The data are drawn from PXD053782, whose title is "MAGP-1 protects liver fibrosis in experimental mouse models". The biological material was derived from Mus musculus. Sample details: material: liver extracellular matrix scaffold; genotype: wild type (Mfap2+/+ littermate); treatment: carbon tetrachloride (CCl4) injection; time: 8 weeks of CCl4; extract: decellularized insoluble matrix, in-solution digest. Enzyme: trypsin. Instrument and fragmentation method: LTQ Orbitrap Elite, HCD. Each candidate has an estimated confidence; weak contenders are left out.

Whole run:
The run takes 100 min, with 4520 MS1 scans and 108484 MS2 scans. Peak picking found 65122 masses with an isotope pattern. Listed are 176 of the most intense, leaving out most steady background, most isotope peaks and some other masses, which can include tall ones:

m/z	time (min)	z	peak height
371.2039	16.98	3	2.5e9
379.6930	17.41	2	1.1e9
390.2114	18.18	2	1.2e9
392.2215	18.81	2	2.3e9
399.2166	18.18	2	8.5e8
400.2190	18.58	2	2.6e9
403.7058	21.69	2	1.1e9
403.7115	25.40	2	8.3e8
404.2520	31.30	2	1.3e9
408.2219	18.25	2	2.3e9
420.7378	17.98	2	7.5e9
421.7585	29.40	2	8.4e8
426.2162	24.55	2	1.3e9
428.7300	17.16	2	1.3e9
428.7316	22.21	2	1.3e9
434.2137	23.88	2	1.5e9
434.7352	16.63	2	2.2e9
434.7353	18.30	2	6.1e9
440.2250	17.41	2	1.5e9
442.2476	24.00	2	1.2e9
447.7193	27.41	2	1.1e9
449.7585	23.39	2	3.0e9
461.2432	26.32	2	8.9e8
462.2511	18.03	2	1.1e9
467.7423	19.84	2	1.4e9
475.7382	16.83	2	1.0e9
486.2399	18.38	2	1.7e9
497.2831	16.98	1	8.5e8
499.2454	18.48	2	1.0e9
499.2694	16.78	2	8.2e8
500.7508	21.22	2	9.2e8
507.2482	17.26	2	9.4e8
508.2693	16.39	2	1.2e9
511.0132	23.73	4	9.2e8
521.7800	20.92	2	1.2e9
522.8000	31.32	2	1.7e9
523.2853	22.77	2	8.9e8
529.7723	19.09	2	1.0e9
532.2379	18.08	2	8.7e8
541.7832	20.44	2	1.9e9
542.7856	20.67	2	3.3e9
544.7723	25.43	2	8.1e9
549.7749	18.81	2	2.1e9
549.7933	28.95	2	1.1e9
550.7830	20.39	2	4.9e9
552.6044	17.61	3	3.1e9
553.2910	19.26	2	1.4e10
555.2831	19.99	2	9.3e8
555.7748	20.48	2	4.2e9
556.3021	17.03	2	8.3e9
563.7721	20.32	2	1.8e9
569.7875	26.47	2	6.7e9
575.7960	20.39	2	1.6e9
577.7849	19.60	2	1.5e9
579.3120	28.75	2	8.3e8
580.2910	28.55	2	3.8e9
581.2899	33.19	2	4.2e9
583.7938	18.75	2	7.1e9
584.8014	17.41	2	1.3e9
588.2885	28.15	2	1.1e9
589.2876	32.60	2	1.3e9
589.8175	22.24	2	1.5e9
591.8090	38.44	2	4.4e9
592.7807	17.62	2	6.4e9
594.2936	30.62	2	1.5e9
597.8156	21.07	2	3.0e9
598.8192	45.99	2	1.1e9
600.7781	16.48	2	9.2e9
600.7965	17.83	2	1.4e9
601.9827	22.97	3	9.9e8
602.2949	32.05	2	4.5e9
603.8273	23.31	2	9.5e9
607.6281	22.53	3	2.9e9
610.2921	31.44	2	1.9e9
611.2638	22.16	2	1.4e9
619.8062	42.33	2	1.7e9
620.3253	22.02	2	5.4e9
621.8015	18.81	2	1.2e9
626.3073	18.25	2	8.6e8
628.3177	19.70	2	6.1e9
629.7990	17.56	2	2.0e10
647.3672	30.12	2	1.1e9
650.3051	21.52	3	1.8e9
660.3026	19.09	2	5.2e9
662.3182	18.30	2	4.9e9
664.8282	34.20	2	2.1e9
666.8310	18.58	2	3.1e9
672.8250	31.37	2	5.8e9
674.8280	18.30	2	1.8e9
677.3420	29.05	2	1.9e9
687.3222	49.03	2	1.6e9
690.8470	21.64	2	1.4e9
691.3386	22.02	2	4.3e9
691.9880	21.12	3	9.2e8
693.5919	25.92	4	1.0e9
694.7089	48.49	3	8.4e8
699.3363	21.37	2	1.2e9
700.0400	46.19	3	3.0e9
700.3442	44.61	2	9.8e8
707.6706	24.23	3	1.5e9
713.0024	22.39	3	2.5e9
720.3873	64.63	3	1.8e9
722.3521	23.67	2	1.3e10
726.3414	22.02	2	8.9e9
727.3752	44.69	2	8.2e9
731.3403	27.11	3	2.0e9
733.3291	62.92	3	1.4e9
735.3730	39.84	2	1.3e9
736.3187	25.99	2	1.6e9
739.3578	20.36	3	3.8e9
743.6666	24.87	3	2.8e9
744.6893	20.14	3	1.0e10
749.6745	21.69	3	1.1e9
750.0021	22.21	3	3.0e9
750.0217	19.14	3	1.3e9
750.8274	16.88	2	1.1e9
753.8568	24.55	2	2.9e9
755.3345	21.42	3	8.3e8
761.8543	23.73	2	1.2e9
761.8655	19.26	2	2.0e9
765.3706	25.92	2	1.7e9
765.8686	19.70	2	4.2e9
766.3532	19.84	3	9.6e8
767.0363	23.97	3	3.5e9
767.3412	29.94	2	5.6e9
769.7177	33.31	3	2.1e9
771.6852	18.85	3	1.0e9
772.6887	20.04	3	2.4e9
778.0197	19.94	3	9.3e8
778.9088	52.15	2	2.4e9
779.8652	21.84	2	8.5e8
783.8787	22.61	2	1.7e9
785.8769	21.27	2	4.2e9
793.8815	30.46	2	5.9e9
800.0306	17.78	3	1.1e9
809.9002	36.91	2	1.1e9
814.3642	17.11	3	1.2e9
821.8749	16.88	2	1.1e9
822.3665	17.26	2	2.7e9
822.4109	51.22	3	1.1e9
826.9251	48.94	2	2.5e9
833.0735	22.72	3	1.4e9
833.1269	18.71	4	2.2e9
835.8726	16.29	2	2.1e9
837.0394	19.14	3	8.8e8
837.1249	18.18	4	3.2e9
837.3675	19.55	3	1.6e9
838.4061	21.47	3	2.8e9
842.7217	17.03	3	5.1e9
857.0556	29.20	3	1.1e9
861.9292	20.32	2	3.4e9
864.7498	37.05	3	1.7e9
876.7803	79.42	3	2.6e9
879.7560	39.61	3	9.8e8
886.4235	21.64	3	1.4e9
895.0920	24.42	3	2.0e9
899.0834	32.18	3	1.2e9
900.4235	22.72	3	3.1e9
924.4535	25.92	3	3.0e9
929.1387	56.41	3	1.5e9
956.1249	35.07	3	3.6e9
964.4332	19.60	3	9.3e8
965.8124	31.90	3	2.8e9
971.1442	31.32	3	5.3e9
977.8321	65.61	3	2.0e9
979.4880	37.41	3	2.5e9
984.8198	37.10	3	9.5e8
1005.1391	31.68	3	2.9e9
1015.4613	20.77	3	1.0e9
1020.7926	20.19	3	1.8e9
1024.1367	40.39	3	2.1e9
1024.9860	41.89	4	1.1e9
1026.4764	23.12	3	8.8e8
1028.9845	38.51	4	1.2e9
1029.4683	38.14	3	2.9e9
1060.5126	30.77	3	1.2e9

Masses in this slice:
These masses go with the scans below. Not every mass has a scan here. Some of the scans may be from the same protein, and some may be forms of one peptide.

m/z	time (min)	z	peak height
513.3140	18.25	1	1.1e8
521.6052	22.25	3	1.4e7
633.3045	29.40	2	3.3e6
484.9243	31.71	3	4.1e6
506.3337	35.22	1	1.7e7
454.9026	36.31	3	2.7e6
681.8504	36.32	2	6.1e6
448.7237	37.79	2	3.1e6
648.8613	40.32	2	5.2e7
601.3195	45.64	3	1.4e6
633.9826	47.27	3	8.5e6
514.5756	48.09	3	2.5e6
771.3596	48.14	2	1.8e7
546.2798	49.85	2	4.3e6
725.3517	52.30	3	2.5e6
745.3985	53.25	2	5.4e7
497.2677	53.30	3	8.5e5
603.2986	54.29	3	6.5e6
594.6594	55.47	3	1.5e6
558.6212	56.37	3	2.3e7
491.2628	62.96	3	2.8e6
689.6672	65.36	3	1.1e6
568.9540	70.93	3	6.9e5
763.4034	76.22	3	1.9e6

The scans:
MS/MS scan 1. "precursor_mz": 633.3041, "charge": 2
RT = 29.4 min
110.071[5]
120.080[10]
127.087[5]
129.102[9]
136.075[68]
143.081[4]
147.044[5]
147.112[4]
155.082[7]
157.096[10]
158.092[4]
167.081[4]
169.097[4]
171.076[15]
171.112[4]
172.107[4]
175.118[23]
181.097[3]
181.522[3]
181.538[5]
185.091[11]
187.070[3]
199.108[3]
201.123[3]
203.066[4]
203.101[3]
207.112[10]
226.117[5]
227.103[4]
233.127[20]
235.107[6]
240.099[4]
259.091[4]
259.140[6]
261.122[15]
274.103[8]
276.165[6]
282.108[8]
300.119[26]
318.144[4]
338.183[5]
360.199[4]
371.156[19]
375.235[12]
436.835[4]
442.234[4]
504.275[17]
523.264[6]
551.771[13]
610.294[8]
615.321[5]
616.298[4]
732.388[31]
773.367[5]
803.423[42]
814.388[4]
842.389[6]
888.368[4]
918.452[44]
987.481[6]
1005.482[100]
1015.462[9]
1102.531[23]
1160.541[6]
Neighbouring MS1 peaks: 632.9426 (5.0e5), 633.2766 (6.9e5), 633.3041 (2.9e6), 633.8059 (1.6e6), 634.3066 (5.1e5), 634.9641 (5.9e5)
Call: YPSDAVEEVTR
Certainty: 99%
Also possible: none
Annotation: y1 at 175.118, y2 at 276.165, y3 at 375.235, y4 at 504.275, y6 at 732.388, y7 at 803.423, y8 at 918.452, y9 at 1005.482, y10 at 1102.531, y10²⁺ at 551.771, b2 at 261.122, y1-NH3 at 158.092, y2-NH3 at 259.140, y5-NH3 at 616.298, a2 at 233.127, internal PS-CO at 157.096, internal PS-H2O at 167.081, internal AV at 171.112, internal PS at 185.091, internal DA at 187.070, internal VT at 201.123, internal SD at 203.066, internal EE at 259.091, internal SDA at 274.103, internal PSD-H2O at 282.108, internal PSD at 300.119, internal PSDA at 371.156, immonium Y at 136.075

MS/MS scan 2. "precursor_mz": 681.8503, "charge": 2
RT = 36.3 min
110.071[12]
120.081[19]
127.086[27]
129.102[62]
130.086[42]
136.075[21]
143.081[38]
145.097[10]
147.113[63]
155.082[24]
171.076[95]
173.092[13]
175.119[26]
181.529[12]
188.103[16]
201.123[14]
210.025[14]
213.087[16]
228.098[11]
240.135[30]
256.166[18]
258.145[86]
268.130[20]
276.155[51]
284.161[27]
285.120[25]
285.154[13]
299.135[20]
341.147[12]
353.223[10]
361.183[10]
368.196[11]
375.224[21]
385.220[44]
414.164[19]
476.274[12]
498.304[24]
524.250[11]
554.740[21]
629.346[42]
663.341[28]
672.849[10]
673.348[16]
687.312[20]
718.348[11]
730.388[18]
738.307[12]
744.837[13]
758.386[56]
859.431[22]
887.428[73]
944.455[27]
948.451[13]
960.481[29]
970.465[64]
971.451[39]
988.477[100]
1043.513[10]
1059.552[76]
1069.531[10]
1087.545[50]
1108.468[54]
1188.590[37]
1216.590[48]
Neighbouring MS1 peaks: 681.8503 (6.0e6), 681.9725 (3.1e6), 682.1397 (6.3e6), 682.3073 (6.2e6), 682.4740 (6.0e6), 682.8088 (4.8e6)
Call: RLDIMEETVEK
Certainty: 99%
Also possible: none
Annotation: y1 at 147.113, y2 at 276.155, y3 at 375.224, y4 at 476.274, b3 at 385.220, b4 at 498.304, b5 at 629.346, b6 at 758.386, b7 at 887.428, b8 at 988.477, b9 at 1087.545, b10 at 1216.590, y1-H2O at 129.102, y1-NH3 at 130.086, y2-H2O at 258.145, y10-H2O at 1188.590, b3-NH3 at 368.196, b8-H2O at 970.465, b8-NH3 at 971.451, b9-H2O at 1069.531, a6 at 730.388, a7 at 859.431, a8 at 960.481, a9 at 1059.552, precursor-H2O²⁺ at 672.849, internal TV at 201.123, precursor-H2O²⁺ 13C at 673.348

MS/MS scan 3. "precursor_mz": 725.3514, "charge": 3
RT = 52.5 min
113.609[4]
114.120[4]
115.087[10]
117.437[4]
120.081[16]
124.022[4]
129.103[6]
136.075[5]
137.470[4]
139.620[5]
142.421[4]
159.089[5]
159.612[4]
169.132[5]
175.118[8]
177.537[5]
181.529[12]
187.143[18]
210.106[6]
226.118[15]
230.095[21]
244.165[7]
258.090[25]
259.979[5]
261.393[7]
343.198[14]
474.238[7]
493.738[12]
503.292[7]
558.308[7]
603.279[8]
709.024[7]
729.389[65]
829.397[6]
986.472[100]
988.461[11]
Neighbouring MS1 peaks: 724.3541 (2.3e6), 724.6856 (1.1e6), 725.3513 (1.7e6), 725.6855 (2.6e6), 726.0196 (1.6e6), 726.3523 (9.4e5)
Call: TIQMEPQFGGVPC[Carbamidomethyl]PETVQR
Certainty: 90%
Also possible: none
Annotation: y1 at 175.118, y4 at 503.292, y6 at 729.389, y8 at 986.472, y8²⁺ at 493.738, b3 at 343.198, b4 at 474.238, b5 at 603.279, a2 at 187.143, internal PQ at 226.118, internal PC[Carbamidomethyl]-CO at 230.095, internal PC[Carbamidomethyl] at 258.090, immonium F at 120.081

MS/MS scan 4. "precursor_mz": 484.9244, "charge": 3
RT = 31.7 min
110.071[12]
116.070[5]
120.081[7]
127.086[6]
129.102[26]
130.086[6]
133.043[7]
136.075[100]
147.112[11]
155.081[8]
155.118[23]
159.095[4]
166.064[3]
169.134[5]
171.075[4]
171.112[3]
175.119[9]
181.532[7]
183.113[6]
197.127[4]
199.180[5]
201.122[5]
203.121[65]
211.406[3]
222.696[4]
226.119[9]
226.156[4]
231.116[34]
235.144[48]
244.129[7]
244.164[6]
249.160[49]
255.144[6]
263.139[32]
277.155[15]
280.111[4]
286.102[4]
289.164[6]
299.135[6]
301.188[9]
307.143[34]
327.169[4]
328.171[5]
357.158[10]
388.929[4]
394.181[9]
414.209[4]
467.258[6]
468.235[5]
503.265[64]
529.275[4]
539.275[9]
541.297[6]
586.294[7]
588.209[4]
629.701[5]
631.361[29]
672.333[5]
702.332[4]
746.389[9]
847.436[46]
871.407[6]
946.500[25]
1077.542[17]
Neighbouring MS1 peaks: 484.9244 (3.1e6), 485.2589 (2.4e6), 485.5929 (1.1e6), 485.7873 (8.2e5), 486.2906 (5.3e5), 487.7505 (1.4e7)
Call: IYVMVTDKPVC[Carbamidomethyl]K
Certainty: 99%
Also possible: none
Annotation: y1 at 147.112, y2 at 307.143, y4 at 503.265, y5 at 631.361, y6 at 746.389, y7 at 847.436, y8 at 946.500, y9 at 1077.542, y9²⁺ at 539.275, b2 at 277.155, y1-H2O at 129.102, y1-NH3 at 130.086, a2 at 249.160, internal PV-CO at 169.134, internal VT-H2O at 183.113, internal PV at 197.127, internal VT at 201.122, internal VM-CO at 203.121, internal KP at 226.156, internal VM at 231.116, internal YV-CO at 235.144, internal DK at 244.129, internal YV at 263.139, internal PVC[Carbamidomethyl] at 357.158, internal YVM at 394.181, immonium C(cam) at 133.043, immonium Y at 136.075

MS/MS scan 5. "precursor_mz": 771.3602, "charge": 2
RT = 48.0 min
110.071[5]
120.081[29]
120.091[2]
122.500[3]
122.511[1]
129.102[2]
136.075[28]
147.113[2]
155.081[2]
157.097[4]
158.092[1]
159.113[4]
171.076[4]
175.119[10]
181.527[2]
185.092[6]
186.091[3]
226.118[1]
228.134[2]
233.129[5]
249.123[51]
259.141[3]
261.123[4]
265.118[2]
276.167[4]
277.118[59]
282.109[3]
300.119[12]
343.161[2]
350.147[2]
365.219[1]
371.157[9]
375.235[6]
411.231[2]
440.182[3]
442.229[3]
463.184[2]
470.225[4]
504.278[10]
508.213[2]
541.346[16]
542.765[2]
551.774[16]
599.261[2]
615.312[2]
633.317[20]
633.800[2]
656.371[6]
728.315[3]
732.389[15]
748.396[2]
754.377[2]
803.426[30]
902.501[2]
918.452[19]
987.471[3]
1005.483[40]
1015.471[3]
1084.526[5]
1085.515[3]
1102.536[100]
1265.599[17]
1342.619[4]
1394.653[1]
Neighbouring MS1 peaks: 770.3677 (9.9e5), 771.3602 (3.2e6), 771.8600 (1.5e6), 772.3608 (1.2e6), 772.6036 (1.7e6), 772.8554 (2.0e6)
Relative to scan 1, this peptide measures about 276.11 Da heavier. Recurring here: scan 1's y3, y4, y6, y7, y8, y9, y10 and y10²⁺.
Call: FEYPSDAVEEVTR
Certainty: 99%
Also possible: none
Annotation: y1 at 175.119, y2 at 276.167, y3 at 375.235, y4 at 504.278, y5 at 633.317, y6 at 732.389, y7 at 803.426, y8 at 918.452, y9 at 1005.483, y10 at 1102.536, y10²⁺ at 551.774, y11 at 1265.599, y12 at 1394.653, b2 at 277.118, b3 at 440.182, y1-NH3 at 158.092, y2-NH3 at 259.141, y5-H2O at 615.312, y9-H2O at 987.471, y10-H2O at 1084.526, y10-NH3 at 1085.515, y10-H2O²⁺ at 542.765, a2 at 249.123, internal PS-CO at 157.097, internal PS at 185.092, internal YP-CO at 233.129, internal YP at 261.123, internal PSD-H2O at 282.109, internal PSD at 300.119, internal PSDA at 371.157, internal YPSD at 463.184, internal PSDAV at 470.225, immonium F at 120.081, immonium Y at 136.075

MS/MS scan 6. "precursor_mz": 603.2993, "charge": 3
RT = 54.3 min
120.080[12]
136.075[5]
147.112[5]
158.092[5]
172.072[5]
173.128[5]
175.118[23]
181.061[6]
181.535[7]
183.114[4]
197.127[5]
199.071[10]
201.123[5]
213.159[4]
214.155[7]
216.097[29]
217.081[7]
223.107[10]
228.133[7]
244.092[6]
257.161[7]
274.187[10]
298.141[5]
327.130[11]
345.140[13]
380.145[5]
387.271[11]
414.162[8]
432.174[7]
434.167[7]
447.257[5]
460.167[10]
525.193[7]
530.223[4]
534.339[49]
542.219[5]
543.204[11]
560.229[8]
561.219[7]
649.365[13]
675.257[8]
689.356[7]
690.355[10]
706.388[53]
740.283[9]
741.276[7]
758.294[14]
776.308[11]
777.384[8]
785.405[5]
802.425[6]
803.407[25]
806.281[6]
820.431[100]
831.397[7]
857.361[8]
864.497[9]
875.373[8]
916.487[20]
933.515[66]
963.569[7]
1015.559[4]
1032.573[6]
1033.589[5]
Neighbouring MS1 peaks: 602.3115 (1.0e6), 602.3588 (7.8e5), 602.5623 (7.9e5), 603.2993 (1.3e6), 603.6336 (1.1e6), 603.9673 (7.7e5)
Call: SQSEQDTVLNGDFIVR
Certainty: 95%
Also possible: none
Annotation: y1 at 175.118, y2 at 274.187, y3 at 387.271, y4 at 534.339, y5 at 649.365, y6 at 706.388, y7 at 820.431, y8 at 933.515, b2 at 216.097, b4 at 432.174, b5 at 560.229, b6 at 675.257, b7 at 776.308, b8 at 875.373, y1-NH3 at 158.092, y2-NH3 at 257.161, y6-NH3 at 689.356, y7-H2O at 802.425, y7-NH3 at 803.407, y8-NH3 at 916.487, y9-NH3 at 1015.559, b2-NH3 at 199.071, b4-H2O at 414.162, b5-H2O at 542.219, b5-NH3 at 543.204, b7-H2O at 758.294, b8-H2O at 857.361, internal NG at 172.072, internal TV-CO at 173.128, internal TV-H2O at 183.114, internal TV at 201.123, internal VL at 213.159, internal SE at 217.081, internal LN at 228.133, internal QD at 244.092, internal QSE-H2O at 327.130, internal QSE at 345.140, internal NGDF at 434.167, internal SEQD at 460.167, immonium F at 120.080

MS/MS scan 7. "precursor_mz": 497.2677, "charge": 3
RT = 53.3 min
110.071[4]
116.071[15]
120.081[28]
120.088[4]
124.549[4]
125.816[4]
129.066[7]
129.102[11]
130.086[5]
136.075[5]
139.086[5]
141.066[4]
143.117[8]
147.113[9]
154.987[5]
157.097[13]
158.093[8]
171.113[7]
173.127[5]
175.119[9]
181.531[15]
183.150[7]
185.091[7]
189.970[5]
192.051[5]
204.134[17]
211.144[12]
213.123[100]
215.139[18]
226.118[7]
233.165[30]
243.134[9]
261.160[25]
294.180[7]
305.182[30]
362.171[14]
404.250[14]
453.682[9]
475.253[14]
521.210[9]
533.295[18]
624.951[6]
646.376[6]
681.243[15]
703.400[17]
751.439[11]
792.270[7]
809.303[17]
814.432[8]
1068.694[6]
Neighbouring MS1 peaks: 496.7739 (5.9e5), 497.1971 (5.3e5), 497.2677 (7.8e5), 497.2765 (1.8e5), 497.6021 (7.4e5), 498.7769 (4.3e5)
Call: LFVDPSQGLEVTGK
Certainty: 99%
Also possible: none
Annotation: y1 at 147.113, y2 at 204.134, y3 at 305.182, y4 at 404.250, y5 at 533.295, y6 at 646.376, y7 at 703.400, b2 at 261.160, b4 at 475.253, y1-H2O at 129.102, y1-NH3 at 130.086, y8-NH3 at 814.432, a2 at 233.165, internal FVD at 362.171, immonium F at 120.081

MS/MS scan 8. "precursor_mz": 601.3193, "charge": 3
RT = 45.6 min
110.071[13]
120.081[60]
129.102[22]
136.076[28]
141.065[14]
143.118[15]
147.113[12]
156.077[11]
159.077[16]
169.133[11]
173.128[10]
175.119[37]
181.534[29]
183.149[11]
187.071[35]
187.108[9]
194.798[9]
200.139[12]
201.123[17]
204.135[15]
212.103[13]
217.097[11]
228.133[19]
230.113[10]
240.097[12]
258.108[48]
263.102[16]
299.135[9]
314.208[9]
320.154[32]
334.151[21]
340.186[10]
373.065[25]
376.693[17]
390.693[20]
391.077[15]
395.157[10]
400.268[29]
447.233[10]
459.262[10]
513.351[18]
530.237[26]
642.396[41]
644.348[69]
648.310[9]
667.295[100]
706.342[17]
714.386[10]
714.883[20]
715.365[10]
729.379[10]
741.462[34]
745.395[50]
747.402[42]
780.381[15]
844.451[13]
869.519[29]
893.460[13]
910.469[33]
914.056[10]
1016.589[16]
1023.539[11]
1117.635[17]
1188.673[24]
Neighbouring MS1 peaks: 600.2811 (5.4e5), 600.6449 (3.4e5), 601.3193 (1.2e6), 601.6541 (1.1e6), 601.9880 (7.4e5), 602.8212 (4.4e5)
Call: ADAVQEATFQVELPRK
Certainty: 99%
Also possible: none
Annotation: y1 at 147.113, y3 at 400.268, y4 at 513.351, y5 at 642.396, y6 at 741.462, y7 at 869.519, y8 at 1016.589, y9 at 1117.635, y10 at 1188.673, b2 at 187.071, b3 at 258.108, y1-H2O at 129.102, y12-H2O²⁺ at 714.386, y12-NH3²⁺ at 714.883, b3-H2O at 240.097, a2 at 159.077, a3 at 230.113, internal ELP at 340.186, immonium F at 120.081

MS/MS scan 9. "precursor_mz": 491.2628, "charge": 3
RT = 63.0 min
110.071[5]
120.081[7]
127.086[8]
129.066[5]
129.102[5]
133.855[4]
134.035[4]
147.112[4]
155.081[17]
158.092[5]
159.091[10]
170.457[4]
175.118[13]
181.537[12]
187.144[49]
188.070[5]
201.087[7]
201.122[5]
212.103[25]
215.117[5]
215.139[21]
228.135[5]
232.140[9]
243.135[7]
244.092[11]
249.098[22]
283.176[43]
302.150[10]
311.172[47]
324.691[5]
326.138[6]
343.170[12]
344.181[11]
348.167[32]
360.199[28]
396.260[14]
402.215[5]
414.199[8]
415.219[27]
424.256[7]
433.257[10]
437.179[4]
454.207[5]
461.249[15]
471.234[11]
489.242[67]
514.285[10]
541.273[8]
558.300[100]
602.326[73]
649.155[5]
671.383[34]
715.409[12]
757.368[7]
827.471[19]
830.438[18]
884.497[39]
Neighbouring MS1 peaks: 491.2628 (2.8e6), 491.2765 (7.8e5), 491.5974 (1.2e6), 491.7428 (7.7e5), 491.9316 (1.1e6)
Call: TLEAVQDLLEQGR
Certainty: 99%
Also possible: none
Annotation: y1 at 175.118, y2 at 232.140, y3 at 360.199, y4 at 489.242, y5 at 602.326, y6 at 715.409, y7 at 830.438, b2 at 215.139, b3 at 344.181, b4 at 415.219, b5 at 514.285, b7 at 757.368, y1-NH3 at 158.092, y2-NH3 at 215.117, y3-NH3 at 343.170, y4-H2O at 471.234, a2 at 187.144, internal AVQD at 414.199

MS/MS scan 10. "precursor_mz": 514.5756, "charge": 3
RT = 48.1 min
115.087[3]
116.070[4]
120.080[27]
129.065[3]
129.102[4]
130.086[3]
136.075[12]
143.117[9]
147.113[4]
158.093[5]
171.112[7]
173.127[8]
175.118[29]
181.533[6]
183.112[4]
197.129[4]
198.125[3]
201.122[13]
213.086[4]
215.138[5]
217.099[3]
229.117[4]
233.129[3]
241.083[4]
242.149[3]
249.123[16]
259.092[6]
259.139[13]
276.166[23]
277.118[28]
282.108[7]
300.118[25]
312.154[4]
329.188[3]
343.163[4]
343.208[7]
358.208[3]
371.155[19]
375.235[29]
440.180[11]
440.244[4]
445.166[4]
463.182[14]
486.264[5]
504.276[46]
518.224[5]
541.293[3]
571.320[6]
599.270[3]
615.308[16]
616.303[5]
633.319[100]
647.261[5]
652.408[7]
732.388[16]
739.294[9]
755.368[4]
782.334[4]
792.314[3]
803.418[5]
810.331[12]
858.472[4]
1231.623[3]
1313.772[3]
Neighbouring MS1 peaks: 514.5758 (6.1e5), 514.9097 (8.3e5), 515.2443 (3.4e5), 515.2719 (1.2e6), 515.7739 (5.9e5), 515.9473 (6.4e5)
The same neutral mass as scan 5, at another charge and at about the same time. Recurring here: scan 5's b3, y1, y2, y3, y4, y5, y6 and y7.
Call: FEYPSDAVEEVTR
Certainty: 99%
Also possible: none
Annotation: y1 at 175.118, y2 at 276.166, y3 at 375.235, y4 at 504.276, y5 at 633.319, y6 at 732.388, y7 at 803.418, b2 at 277.118, b3 at 440.180, b6 at 739.294, b7 at 810.331, y1-NH3 at 158.093, y2-NH3 at 259.139, y3-NH3 at 358.208, y4-H2O at 486.264, y5-H2O at 615.308, b7-H2O at 792.314, a2 at 249.123, a7 at 782.334, internal AV-CO at 143.117, internal AV at 171.112, internal VT-CO at 173.127, internal VT-H2O at 183.112, internal VT at 201.122, internal VE at 229.117, internal EE-H2O at 241.083, internal EE at 259.092, internal PSD-H2O at 282.108, internal PSD at 300.118, internal PSDA at 371.155, internal YPSD at 463.182, internal PSDAVE at 599.270, immonium F at 120.080, immonium Y at 136.075

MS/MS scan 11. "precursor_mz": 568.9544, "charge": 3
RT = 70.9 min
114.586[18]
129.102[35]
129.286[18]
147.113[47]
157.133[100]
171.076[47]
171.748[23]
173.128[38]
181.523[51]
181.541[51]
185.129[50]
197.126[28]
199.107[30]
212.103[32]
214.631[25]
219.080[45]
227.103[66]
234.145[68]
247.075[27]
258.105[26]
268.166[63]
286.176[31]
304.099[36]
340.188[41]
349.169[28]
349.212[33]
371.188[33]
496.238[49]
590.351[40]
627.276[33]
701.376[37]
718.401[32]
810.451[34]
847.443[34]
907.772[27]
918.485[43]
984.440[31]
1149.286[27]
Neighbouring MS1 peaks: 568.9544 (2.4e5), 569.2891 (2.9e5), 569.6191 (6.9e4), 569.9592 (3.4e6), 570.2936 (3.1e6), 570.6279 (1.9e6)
Call: DMGLQELAEQLQTTK
Certainty: 99%
Also possible: none
Annotation: y1 at 147.113, y3 at 349.212, y5 at 590.351, y6 at 718.401, y7 at 847.443, y8 at 918.485, y12²⁺ at 701.376, b2 at 247.075, b3 at 304.099, y1-H2O at 129.102, a2 at 219.080

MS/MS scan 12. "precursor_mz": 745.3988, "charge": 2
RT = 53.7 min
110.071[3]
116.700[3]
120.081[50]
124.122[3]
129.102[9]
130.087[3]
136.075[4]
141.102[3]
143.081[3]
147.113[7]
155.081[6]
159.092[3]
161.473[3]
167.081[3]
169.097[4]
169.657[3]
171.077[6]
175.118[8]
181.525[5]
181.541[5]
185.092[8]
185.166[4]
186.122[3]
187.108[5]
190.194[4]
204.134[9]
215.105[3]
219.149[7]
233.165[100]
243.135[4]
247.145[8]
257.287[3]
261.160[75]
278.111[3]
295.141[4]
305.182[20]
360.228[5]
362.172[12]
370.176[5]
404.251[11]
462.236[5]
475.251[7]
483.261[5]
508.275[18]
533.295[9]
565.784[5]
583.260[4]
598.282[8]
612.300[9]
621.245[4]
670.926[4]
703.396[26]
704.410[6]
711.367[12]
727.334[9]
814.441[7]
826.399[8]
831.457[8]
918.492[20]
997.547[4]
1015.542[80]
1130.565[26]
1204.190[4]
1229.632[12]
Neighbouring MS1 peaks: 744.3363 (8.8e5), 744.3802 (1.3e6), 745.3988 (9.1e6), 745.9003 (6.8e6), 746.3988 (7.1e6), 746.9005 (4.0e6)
The same neutral mass as scan 7, in a different charge state and at about the same time. The peaks in common include scan 7's b2, b4, y1, y2, y3, y4, y5 and y7.
Call: LFVDPSQGLEVTGK
Certainty: 99%
Also possible: none
Annotation: y1 at 147.113, y2 at 204.134, y3 at 305.182, y4 at 404.251, y5 at 533.295, y7 at 703.396, y8 at 831.457, y9 at 918.492, y10 at 1015.542, y10²⁺ at 508.275, y11 at 1130.565, y11²⁺ at 565.784, y12 at 1229.632, b2 at 261.160, b3 at 360.228, b4 at 475.251, y1-H2O at 129.102, y1-NH3 at 130.087, y2-H2O at 186.122, y2-NH3 at 187.108, y8-NH3 at 814.441, b8-H2O at 826.399, a2 at 233.165, internal PS-H2O at 167.081, internal PS at 185.092, internal VD at 215.105, internal FV-CO at 219.149, internal LE at 243.135, internal FV at 247.145, internal FVD at 362.172, internal PSQGLE at 612.300, immonium F at 120.081

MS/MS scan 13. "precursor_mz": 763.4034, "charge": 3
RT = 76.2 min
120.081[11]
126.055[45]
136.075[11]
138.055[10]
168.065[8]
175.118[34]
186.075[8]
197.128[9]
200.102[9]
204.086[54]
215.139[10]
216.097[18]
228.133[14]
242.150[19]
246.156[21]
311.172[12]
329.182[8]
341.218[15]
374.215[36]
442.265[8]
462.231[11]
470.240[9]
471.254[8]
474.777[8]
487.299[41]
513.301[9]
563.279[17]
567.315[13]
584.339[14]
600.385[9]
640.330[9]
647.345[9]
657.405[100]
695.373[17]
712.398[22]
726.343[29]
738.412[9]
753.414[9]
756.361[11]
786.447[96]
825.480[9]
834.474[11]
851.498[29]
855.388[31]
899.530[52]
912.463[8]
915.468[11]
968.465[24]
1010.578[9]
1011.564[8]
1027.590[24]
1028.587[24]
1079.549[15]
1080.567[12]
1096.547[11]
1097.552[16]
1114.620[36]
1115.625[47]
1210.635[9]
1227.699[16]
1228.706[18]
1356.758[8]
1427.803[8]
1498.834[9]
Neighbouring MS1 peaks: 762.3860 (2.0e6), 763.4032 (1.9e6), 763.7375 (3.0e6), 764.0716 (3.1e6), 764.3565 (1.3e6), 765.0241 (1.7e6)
Call: IPALLNTQPMLQLEYTATDR
Certainty: 90%
Also possible: none
Annotation: y1 at 175.118, y4 at 462.231, y5 at 563.279, y6 at 726.343, y7 at 855.388, y8 at 968.465, y9 at 1096.547, b8 at 851.498, y19-NH3²⁺ at 1079.549, b8-NH3 at 834.474, immonium Y at 136.075

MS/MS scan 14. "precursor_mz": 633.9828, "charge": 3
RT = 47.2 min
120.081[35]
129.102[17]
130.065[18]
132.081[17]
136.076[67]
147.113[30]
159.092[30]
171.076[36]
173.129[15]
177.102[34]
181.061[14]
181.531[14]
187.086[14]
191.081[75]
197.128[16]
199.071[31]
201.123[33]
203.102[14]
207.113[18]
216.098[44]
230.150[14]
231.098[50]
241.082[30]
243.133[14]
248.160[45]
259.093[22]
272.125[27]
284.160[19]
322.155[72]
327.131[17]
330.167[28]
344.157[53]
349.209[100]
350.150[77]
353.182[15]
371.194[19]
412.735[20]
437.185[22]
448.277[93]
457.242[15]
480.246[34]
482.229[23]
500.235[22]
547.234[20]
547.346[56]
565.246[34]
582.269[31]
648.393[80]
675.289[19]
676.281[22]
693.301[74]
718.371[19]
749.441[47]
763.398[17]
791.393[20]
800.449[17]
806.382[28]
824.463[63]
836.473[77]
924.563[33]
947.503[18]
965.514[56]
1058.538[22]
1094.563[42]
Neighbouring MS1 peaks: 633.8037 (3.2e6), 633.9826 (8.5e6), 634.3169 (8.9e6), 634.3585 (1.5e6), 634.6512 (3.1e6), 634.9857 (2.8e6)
Call: YWSQQIEESTTVVTTK
Certainty: 99%
Also possible: none
Annotation: y1 at 147.113, y2 at 248.160, y3 at 349.209, y4 at 448.277, y5 at 547.346, y6 at 648.393, y7 at 749.441, y8 at 836.473, y9 at 965.514, y10 at 1094.563, b2 at 350.150, b3 at 437.185, b4 at 565.246, b5 at 693.301, b6 at 806.382, y1-H2O at 129.102, y2-H2O at 230.150, y9-H2O at 947.503, b4-H2O at 547.234, b5-H2O at 675.289, a2 at 322.155, internal TV-CO at 173.129, internal TV at 201.123, internal TT at 203.102, internal SQ at 216.098, internal EE-CO at 231.098, internal EE-H2O at 241.082, internal IE at 243.133, internal EE at 259.093, internal SQQ at 344.157, internal QIE-H2O at 353.182, internal QIE at 371.194, internal SQQI at 457.242, internal QIEE at 500.235, immonium Y at 136.076, immonium W at 159.092

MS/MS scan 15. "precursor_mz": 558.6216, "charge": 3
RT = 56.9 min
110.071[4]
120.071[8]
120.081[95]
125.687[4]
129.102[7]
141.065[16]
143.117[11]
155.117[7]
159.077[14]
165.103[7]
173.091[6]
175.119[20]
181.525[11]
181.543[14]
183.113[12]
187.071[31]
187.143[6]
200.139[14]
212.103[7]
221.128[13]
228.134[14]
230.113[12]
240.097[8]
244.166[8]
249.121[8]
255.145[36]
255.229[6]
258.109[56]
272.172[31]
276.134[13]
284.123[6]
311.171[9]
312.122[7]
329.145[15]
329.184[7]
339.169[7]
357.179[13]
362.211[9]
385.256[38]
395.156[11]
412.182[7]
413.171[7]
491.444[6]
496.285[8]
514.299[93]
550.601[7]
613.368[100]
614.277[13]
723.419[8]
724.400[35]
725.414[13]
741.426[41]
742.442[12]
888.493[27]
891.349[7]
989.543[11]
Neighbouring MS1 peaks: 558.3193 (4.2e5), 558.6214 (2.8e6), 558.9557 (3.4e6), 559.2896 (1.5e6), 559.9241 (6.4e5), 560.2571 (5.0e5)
Against scan 8, the neutral mass is about 128.09 Da lighter. Recurring here: scan 8's b2 and b3. Moved by the same mass: scan 8's y3 to 272.172 (y2 here), y4 to 385.256 (y3 here), y5 to 514.299 (y4 here), y6 to 613.368 (y5 here), y7 to 741.426 (y6 here).
Call: ADAVQEATFQVELPR
Certainty: 99%
Also possible: none
Annotation: y1 at 175.119, y2 at 272.172, y3 at 385.256, y4 at 514.299, y5 at 613.368, y6 at 741.426, y7 at 888.493, y8 at 989.543, b2 at 187.071, b3 at 258.109, b4 at 357.179, b6 at 614.277, y2-NH3 at 255.145, y4-H2O at 496.285, y6-H2O at 723.419, y6-NH3 at 724.400, y6-H2O²⁺ at 362.211, b3-H2O at 240.097, b4-H2O at 339.169, a2 at 159.077, a3 at 230.113, a4 at 329.184, internal AT at 173.091, internal VQ-CO at 200.139, internal TF-CO at 221.128, internal VQ at 228.134, internal TF at 249.121, internal FQ at 276.134, internal QEA at 329.145, immonium F at 120.081

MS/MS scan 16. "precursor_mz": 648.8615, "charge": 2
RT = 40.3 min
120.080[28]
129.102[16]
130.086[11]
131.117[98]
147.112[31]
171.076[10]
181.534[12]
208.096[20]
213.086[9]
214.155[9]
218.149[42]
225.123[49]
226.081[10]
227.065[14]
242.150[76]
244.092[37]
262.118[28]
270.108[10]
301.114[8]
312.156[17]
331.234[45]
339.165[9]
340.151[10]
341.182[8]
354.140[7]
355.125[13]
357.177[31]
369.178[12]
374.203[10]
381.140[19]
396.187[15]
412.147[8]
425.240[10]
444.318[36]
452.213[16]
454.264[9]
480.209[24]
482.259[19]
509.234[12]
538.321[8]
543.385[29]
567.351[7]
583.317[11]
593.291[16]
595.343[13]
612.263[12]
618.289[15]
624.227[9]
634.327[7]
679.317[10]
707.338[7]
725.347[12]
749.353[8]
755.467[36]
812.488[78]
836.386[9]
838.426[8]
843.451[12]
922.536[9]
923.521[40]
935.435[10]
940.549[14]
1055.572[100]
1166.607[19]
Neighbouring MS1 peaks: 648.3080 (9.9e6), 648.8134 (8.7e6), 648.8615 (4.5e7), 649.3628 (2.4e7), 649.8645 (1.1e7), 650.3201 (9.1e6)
Call: LQDQGPDVLLAK
Certainty: 99%
Also possible: none
Annotation: y1 at 147.112, y2 at 218.149, y3 at 331.234, y4 at 444.318, y5 at 543.385, y7 at 755.467, y8 at 812.488, y9 at 940.549, y10 at 1055.572, b2 at 242.150, b3 at 357.177, y1-H2O at 129.102, y1-NH3 at 130.086, y9-H2O at 922.536, y9-NH3 at 923.521, y11-NH3 at 1166.607, y11-H2O²⁺ at 583.317, b2-NH3 at 225.123, b3-H2O at 339.165, b3-NH3 at 340.151, b8-NH3 at 836.386, a2 at 214.155, internal PD at 213.086, internal QD at 244.092, internal GPD at 270.108, internal DQG at 301.114, internal PDV at 312.156, internal GPDV at 369.178, internal PDVL at 425.240, internal PDVLL at 538.321

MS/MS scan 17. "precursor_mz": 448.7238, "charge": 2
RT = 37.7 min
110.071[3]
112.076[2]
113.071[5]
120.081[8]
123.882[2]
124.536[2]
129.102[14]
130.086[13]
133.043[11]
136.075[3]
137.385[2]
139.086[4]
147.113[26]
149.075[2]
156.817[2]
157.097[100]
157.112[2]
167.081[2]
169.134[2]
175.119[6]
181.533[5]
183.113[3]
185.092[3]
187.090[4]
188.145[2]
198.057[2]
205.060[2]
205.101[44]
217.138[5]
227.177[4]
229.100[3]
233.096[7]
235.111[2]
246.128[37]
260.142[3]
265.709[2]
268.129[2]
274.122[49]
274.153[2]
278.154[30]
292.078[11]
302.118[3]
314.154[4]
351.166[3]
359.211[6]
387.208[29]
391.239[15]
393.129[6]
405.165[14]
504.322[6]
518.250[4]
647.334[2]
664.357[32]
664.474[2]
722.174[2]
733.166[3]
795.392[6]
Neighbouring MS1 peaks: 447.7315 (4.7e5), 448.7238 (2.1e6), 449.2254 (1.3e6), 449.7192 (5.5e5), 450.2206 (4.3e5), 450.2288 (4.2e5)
Call: TMC[Carbamidomethyl]LIMK
Certainty: 99%
Also possible: none
Annotation: y1 at 147.113, y2 at 278.154, y3 at 391.239, y4 at 504.322, y5 at 664.357, y6 at 795.392, b2 at 233.096, b3 at 393.129, y1-H2O at 129.102, y1-NH3 at 130.086, y2-H2O at 260.142, y5-NH3 at 647.334, a2 at 205.101, internal C[Carbamidomethyl]LI at 387.208, internal MC[Carbamidomethyl]L at 405.165, internal MC[Carbamidomethyl]LI at 518.250, immonium C(cam) at 133.043

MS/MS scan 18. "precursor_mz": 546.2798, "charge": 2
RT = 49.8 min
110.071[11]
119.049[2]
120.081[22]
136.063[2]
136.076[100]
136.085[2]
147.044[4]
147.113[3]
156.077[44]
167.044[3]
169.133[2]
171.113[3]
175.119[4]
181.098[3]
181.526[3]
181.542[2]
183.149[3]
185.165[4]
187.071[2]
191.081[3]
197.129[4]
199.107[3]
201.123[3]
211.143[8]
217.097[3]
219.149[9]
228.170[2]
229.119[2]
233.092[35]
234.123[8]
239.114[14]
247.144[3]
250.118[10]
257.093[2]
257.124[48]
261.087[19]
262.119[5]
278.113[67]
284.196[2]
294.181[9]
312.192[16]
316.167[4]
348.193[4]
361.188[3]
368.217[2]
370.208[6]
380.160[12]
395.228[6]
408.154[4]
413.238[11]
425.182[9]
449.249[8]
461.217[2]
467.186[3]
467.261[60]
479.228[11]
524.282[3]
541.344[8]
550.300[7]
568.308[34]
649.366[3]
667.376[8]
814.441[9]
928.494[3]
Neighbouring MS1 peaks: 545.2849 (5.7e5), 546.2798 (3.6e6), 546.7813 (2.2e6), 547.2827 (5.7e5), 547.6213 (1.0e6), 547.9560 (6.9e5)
Call: YNFVTPLTH
Certainty: 99%
Also possible: none
Annotation: y1 at 156.077, y2 at 257.124, y3 at 370.208, y4 at 467.261, y5 at 568.308, y6 at 667.376, y7 at 814.441, y8 at 928.494, b2 at 278.113, b3 at 425.182, y2-H2O at 239.114, y4-H2O at 449.249, y5-H2O at 550.300, y6-H2O at 649.366, b2-NH3 at 261.087, b3-NH3 at 408.154, a2 at 250.118, internal TP-CO at 171.113, internal TP-H2O at 181.098, internal PL-CO at 183.149, internal TP at 199.107, internal VT at 201.123, internal PL at 211.143, internal FV-CO at 219.149, internal NF-CO at 234.123, internal FV at 247.144, internal NF at 262.119, internal TPL-H2O at 294.181, internal TPL at 312.192, internal FVT at 348.193, internal NFV at 361.188, internal TPLT at 413.238, immonium H at 110.071, immonium F at 120.081, immonium Y at 136.076

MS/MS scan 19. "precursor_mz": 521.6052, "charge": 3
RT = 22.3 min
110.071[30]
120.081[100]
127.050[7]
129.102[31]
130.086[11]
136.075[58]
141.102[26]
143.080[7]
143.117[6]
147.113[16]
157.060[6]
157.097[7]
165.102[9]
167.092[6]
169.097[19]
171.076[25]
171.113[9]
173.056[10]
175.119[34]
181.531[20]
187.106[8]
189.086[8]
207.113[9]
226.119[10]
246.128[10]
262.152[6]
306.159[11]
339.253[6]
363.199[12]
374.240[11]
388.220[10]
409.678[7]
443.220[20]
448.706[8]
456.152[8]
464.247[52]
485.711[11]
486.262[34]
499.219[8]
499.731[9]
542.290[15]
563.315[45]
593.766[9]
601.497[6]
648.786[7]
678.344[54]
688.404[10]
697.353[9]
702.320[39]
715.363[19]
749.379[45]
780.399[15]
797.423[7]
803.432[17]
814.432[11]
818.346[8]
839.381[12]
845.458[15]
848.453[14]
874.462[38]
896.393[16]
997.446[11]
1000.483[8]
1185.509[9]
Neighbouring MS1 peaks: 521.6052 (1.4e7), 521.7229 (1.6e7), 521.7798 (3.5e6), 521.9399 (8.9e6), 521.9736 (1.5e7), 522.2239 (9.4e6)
Call: LKEDTQVADVTTSR
Certainty: 99%
Also possible: none
Annotation: y1 at 175.119, y2 at 262.152, y3 at 363.199, y4 at 464.247, y5 at 563.315, y6 at 678.344, y7 at 749.379, y8 at 848.453, b4 at 486.262, b6 at 715.363, b7 at 814.432, b6-H2O at 697.353
Likely also present: YGDGGSSFQSTTGHC[Carbamidomethyl]VHMR [z=4] - y2 at 306.159, y3 at 443.220, y4 at 542.290, y5 at 702.320, y6 at 839.381, y7 at 896.393, y8 at 997.446

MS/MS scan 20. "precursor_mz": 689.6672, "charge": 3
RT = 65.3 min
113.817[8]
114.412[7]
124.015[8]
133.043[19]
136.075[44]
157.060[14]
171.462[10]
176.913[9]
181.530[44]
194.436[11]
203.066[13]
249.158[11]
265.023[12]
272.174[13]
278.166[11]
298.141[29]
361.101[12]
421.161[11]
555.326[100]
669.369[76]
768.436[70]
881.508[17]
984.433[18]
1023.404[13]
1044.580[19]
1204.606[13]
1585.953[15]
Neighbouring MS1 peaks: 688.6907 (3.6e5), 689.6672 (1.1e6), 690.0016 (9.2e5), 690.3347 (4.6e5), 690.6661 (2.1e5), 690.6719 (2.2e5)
Call: SDPAEYSLC[Carbamidomethyl]YIVNPVSPR
Certainty: 90%
Also possible: none
Annotation: y2 at 272.174, y5 at 555.326, y5²⁺ at 278.166, y6 at 669.369, y7 at 768.436, y8 at 881.508, y9 at 1044.580, y10 at 1204.606, b2 at 203.066, b9 at 1023.404, internal PAE at 298.141, immonium C(cam) at 133.043, immonium Y at 136.075

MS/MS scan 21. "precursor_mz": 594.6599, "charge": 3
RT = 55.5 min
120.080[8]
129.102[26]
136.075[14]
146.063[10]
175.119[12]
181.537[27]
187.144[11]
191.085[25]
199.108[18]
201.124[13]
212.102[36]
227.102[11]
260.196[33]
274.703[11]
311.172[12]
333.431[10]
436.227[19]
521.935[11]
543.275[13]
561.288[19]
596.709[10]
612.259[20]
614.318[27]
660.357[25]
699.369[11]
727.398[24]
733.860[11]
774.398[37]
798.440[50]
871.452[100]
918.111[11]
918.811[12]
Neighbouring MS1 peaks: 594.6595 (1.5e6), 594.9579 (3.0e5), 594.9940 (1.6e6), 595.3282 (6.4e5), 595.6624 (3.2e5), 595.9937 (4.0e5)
Call: VKGDVDLALPNVEGDLK
Certainty: 99%
Also possible: none
Annotation: y2 at 260.196, y5 at 561.288, y6 at 660.357, y7 at 774.398, y8 at 871.452, y8²⁺ at 436.227, b6 at 614.318, b7 at 727.398, b8 at 798.440, y1-H2O at 129.102, y5-H2O at 543.275, internal PN at 212.102, internal PNV at 311.172, internal PNVEGD at 612.259

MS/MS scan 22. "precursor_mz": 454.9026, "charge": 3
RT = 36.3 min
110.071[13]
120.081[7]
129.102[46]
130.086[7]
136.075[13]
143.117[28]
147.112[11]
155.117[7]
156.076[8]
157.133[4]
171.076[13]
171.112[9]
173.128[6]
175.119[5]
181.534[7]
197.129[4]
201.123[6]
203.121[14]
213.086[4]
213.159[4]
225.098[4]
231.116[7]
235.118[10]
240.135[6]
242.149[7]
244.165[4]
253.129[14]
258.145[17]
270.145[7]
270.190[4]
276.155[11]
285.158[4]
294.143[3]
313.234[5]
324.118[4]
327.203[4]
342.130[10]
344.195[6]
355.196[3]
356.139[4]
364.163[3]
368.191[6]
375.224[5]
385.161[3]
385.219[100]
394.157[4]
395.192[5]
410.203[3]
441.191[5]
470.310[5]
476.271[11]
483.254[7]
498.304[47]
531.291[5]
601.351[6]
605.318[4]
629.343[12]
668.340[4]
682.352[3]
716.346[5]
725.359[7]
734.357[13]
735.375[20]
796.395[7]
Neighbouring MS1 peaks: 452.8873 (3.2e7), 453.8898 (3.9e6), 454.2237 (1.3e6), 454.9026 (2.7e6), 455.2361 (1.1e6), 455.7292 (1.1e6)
The same neutral mass as scan 2, in a different charge state and at about the same time. The peaks in common include scan 2's b3, b4, b5, y1, y2, y3 and y4.
Call: RLDIMEETVEK
Certainty: 99%
Also possible: none
Annotation: y1 at 147.112, y2 at 276.155, y3 at 375.224, y4 at 476.271, y5 at 605.318, y6 at 734.357, b2 at 270.190, b3 at 385.219, b4 at 498.304, b5 at 629.343, y1-H2O at 129.102, y1-NH3 at 130.086, y2-H2O at 258.145, y6-H2O at 716.346, b3-NH3 at 368.191, a4 at 470.310, a5 at 601.351

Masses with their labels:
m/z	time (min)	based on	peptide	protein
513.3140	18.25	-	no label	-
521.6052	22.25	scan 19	LKEDTQVADVTTSR	Fasn
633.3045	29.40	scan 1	YPSDAVEEVTR	Itih4
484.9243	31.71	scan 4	IYVMVTDKPVC[Carbamidomethyl]K	Tes
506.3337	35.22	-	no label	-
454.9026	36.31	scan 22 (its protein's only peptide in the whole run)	RLDIMEETVEK	Plac9 (rests on one peptide)
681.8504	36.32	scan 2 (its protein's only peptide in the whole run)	RLDIMEETVEK	Plac9 (rests on one peptide)
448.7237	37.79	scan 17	TMC[Carbamidomethyl]LIMK	Sqor
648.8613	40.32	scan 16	LQDQGPDVLLAK	Itih4
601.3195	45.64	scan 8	ADAVQEATFQVELPRK	Itih4
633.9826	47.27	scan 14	YWSQQIEESTTVVTTK	Krt18 (or a close relative)
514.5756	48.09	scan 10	FEYPSDAVEEVTR	Itih4
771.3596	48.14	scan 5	FEYPSDAVEEVTR	Itih4
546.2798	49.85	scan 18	YNFVTPLTH	Itih4
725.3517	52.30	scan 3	TIQMEPQFGGVPC[Carbamidomethyl]PETVQR	Spon1
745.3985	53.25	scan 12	LFVDPSQGLEVTGK	Itih4
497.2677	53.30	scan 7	LFVDPSQGLEVTGK	Itih4
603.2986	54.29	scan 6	SQSEQDTVLNGDFIVR	Itih4
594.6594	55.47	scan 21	VKGDVDLALPNVEGDLK	Ahnak
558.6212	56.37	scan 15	ADAVQEATFQVELPR	Itih4
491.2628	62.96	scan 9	TLEAVQDLLEQGR	Fasn
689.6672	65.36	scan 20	SDPAEYSLC[Carbamidomethyl]YIVNPVSPR	Zc3hav1
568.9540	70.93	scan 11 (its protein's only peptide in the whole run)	DMGLQELAEQLQTTK	Pycard (rests on one peptide)
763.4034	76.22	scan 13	IPALLNTQPMLQLEYTATDR	Fasn

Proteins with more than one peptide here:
- Scans 1, 5, 6, 7, 8, 10, 12, 15, 16 and 18: 8 peptides of Inter alpha-trypsin inhibitor, heavy chain 4 (Itih4, A6X935). These scans cover residues 61-76, 225-240, 467-479, 497-508, 582-590 and 773-786 of its 942 residues.
- Scans 9, 13 and 19: 3 peptides of Fatty acid synthase (Fasn, P19096). These scans cover residues 430-442, 1070-1083 and 1251-1270 of its 2504 residues.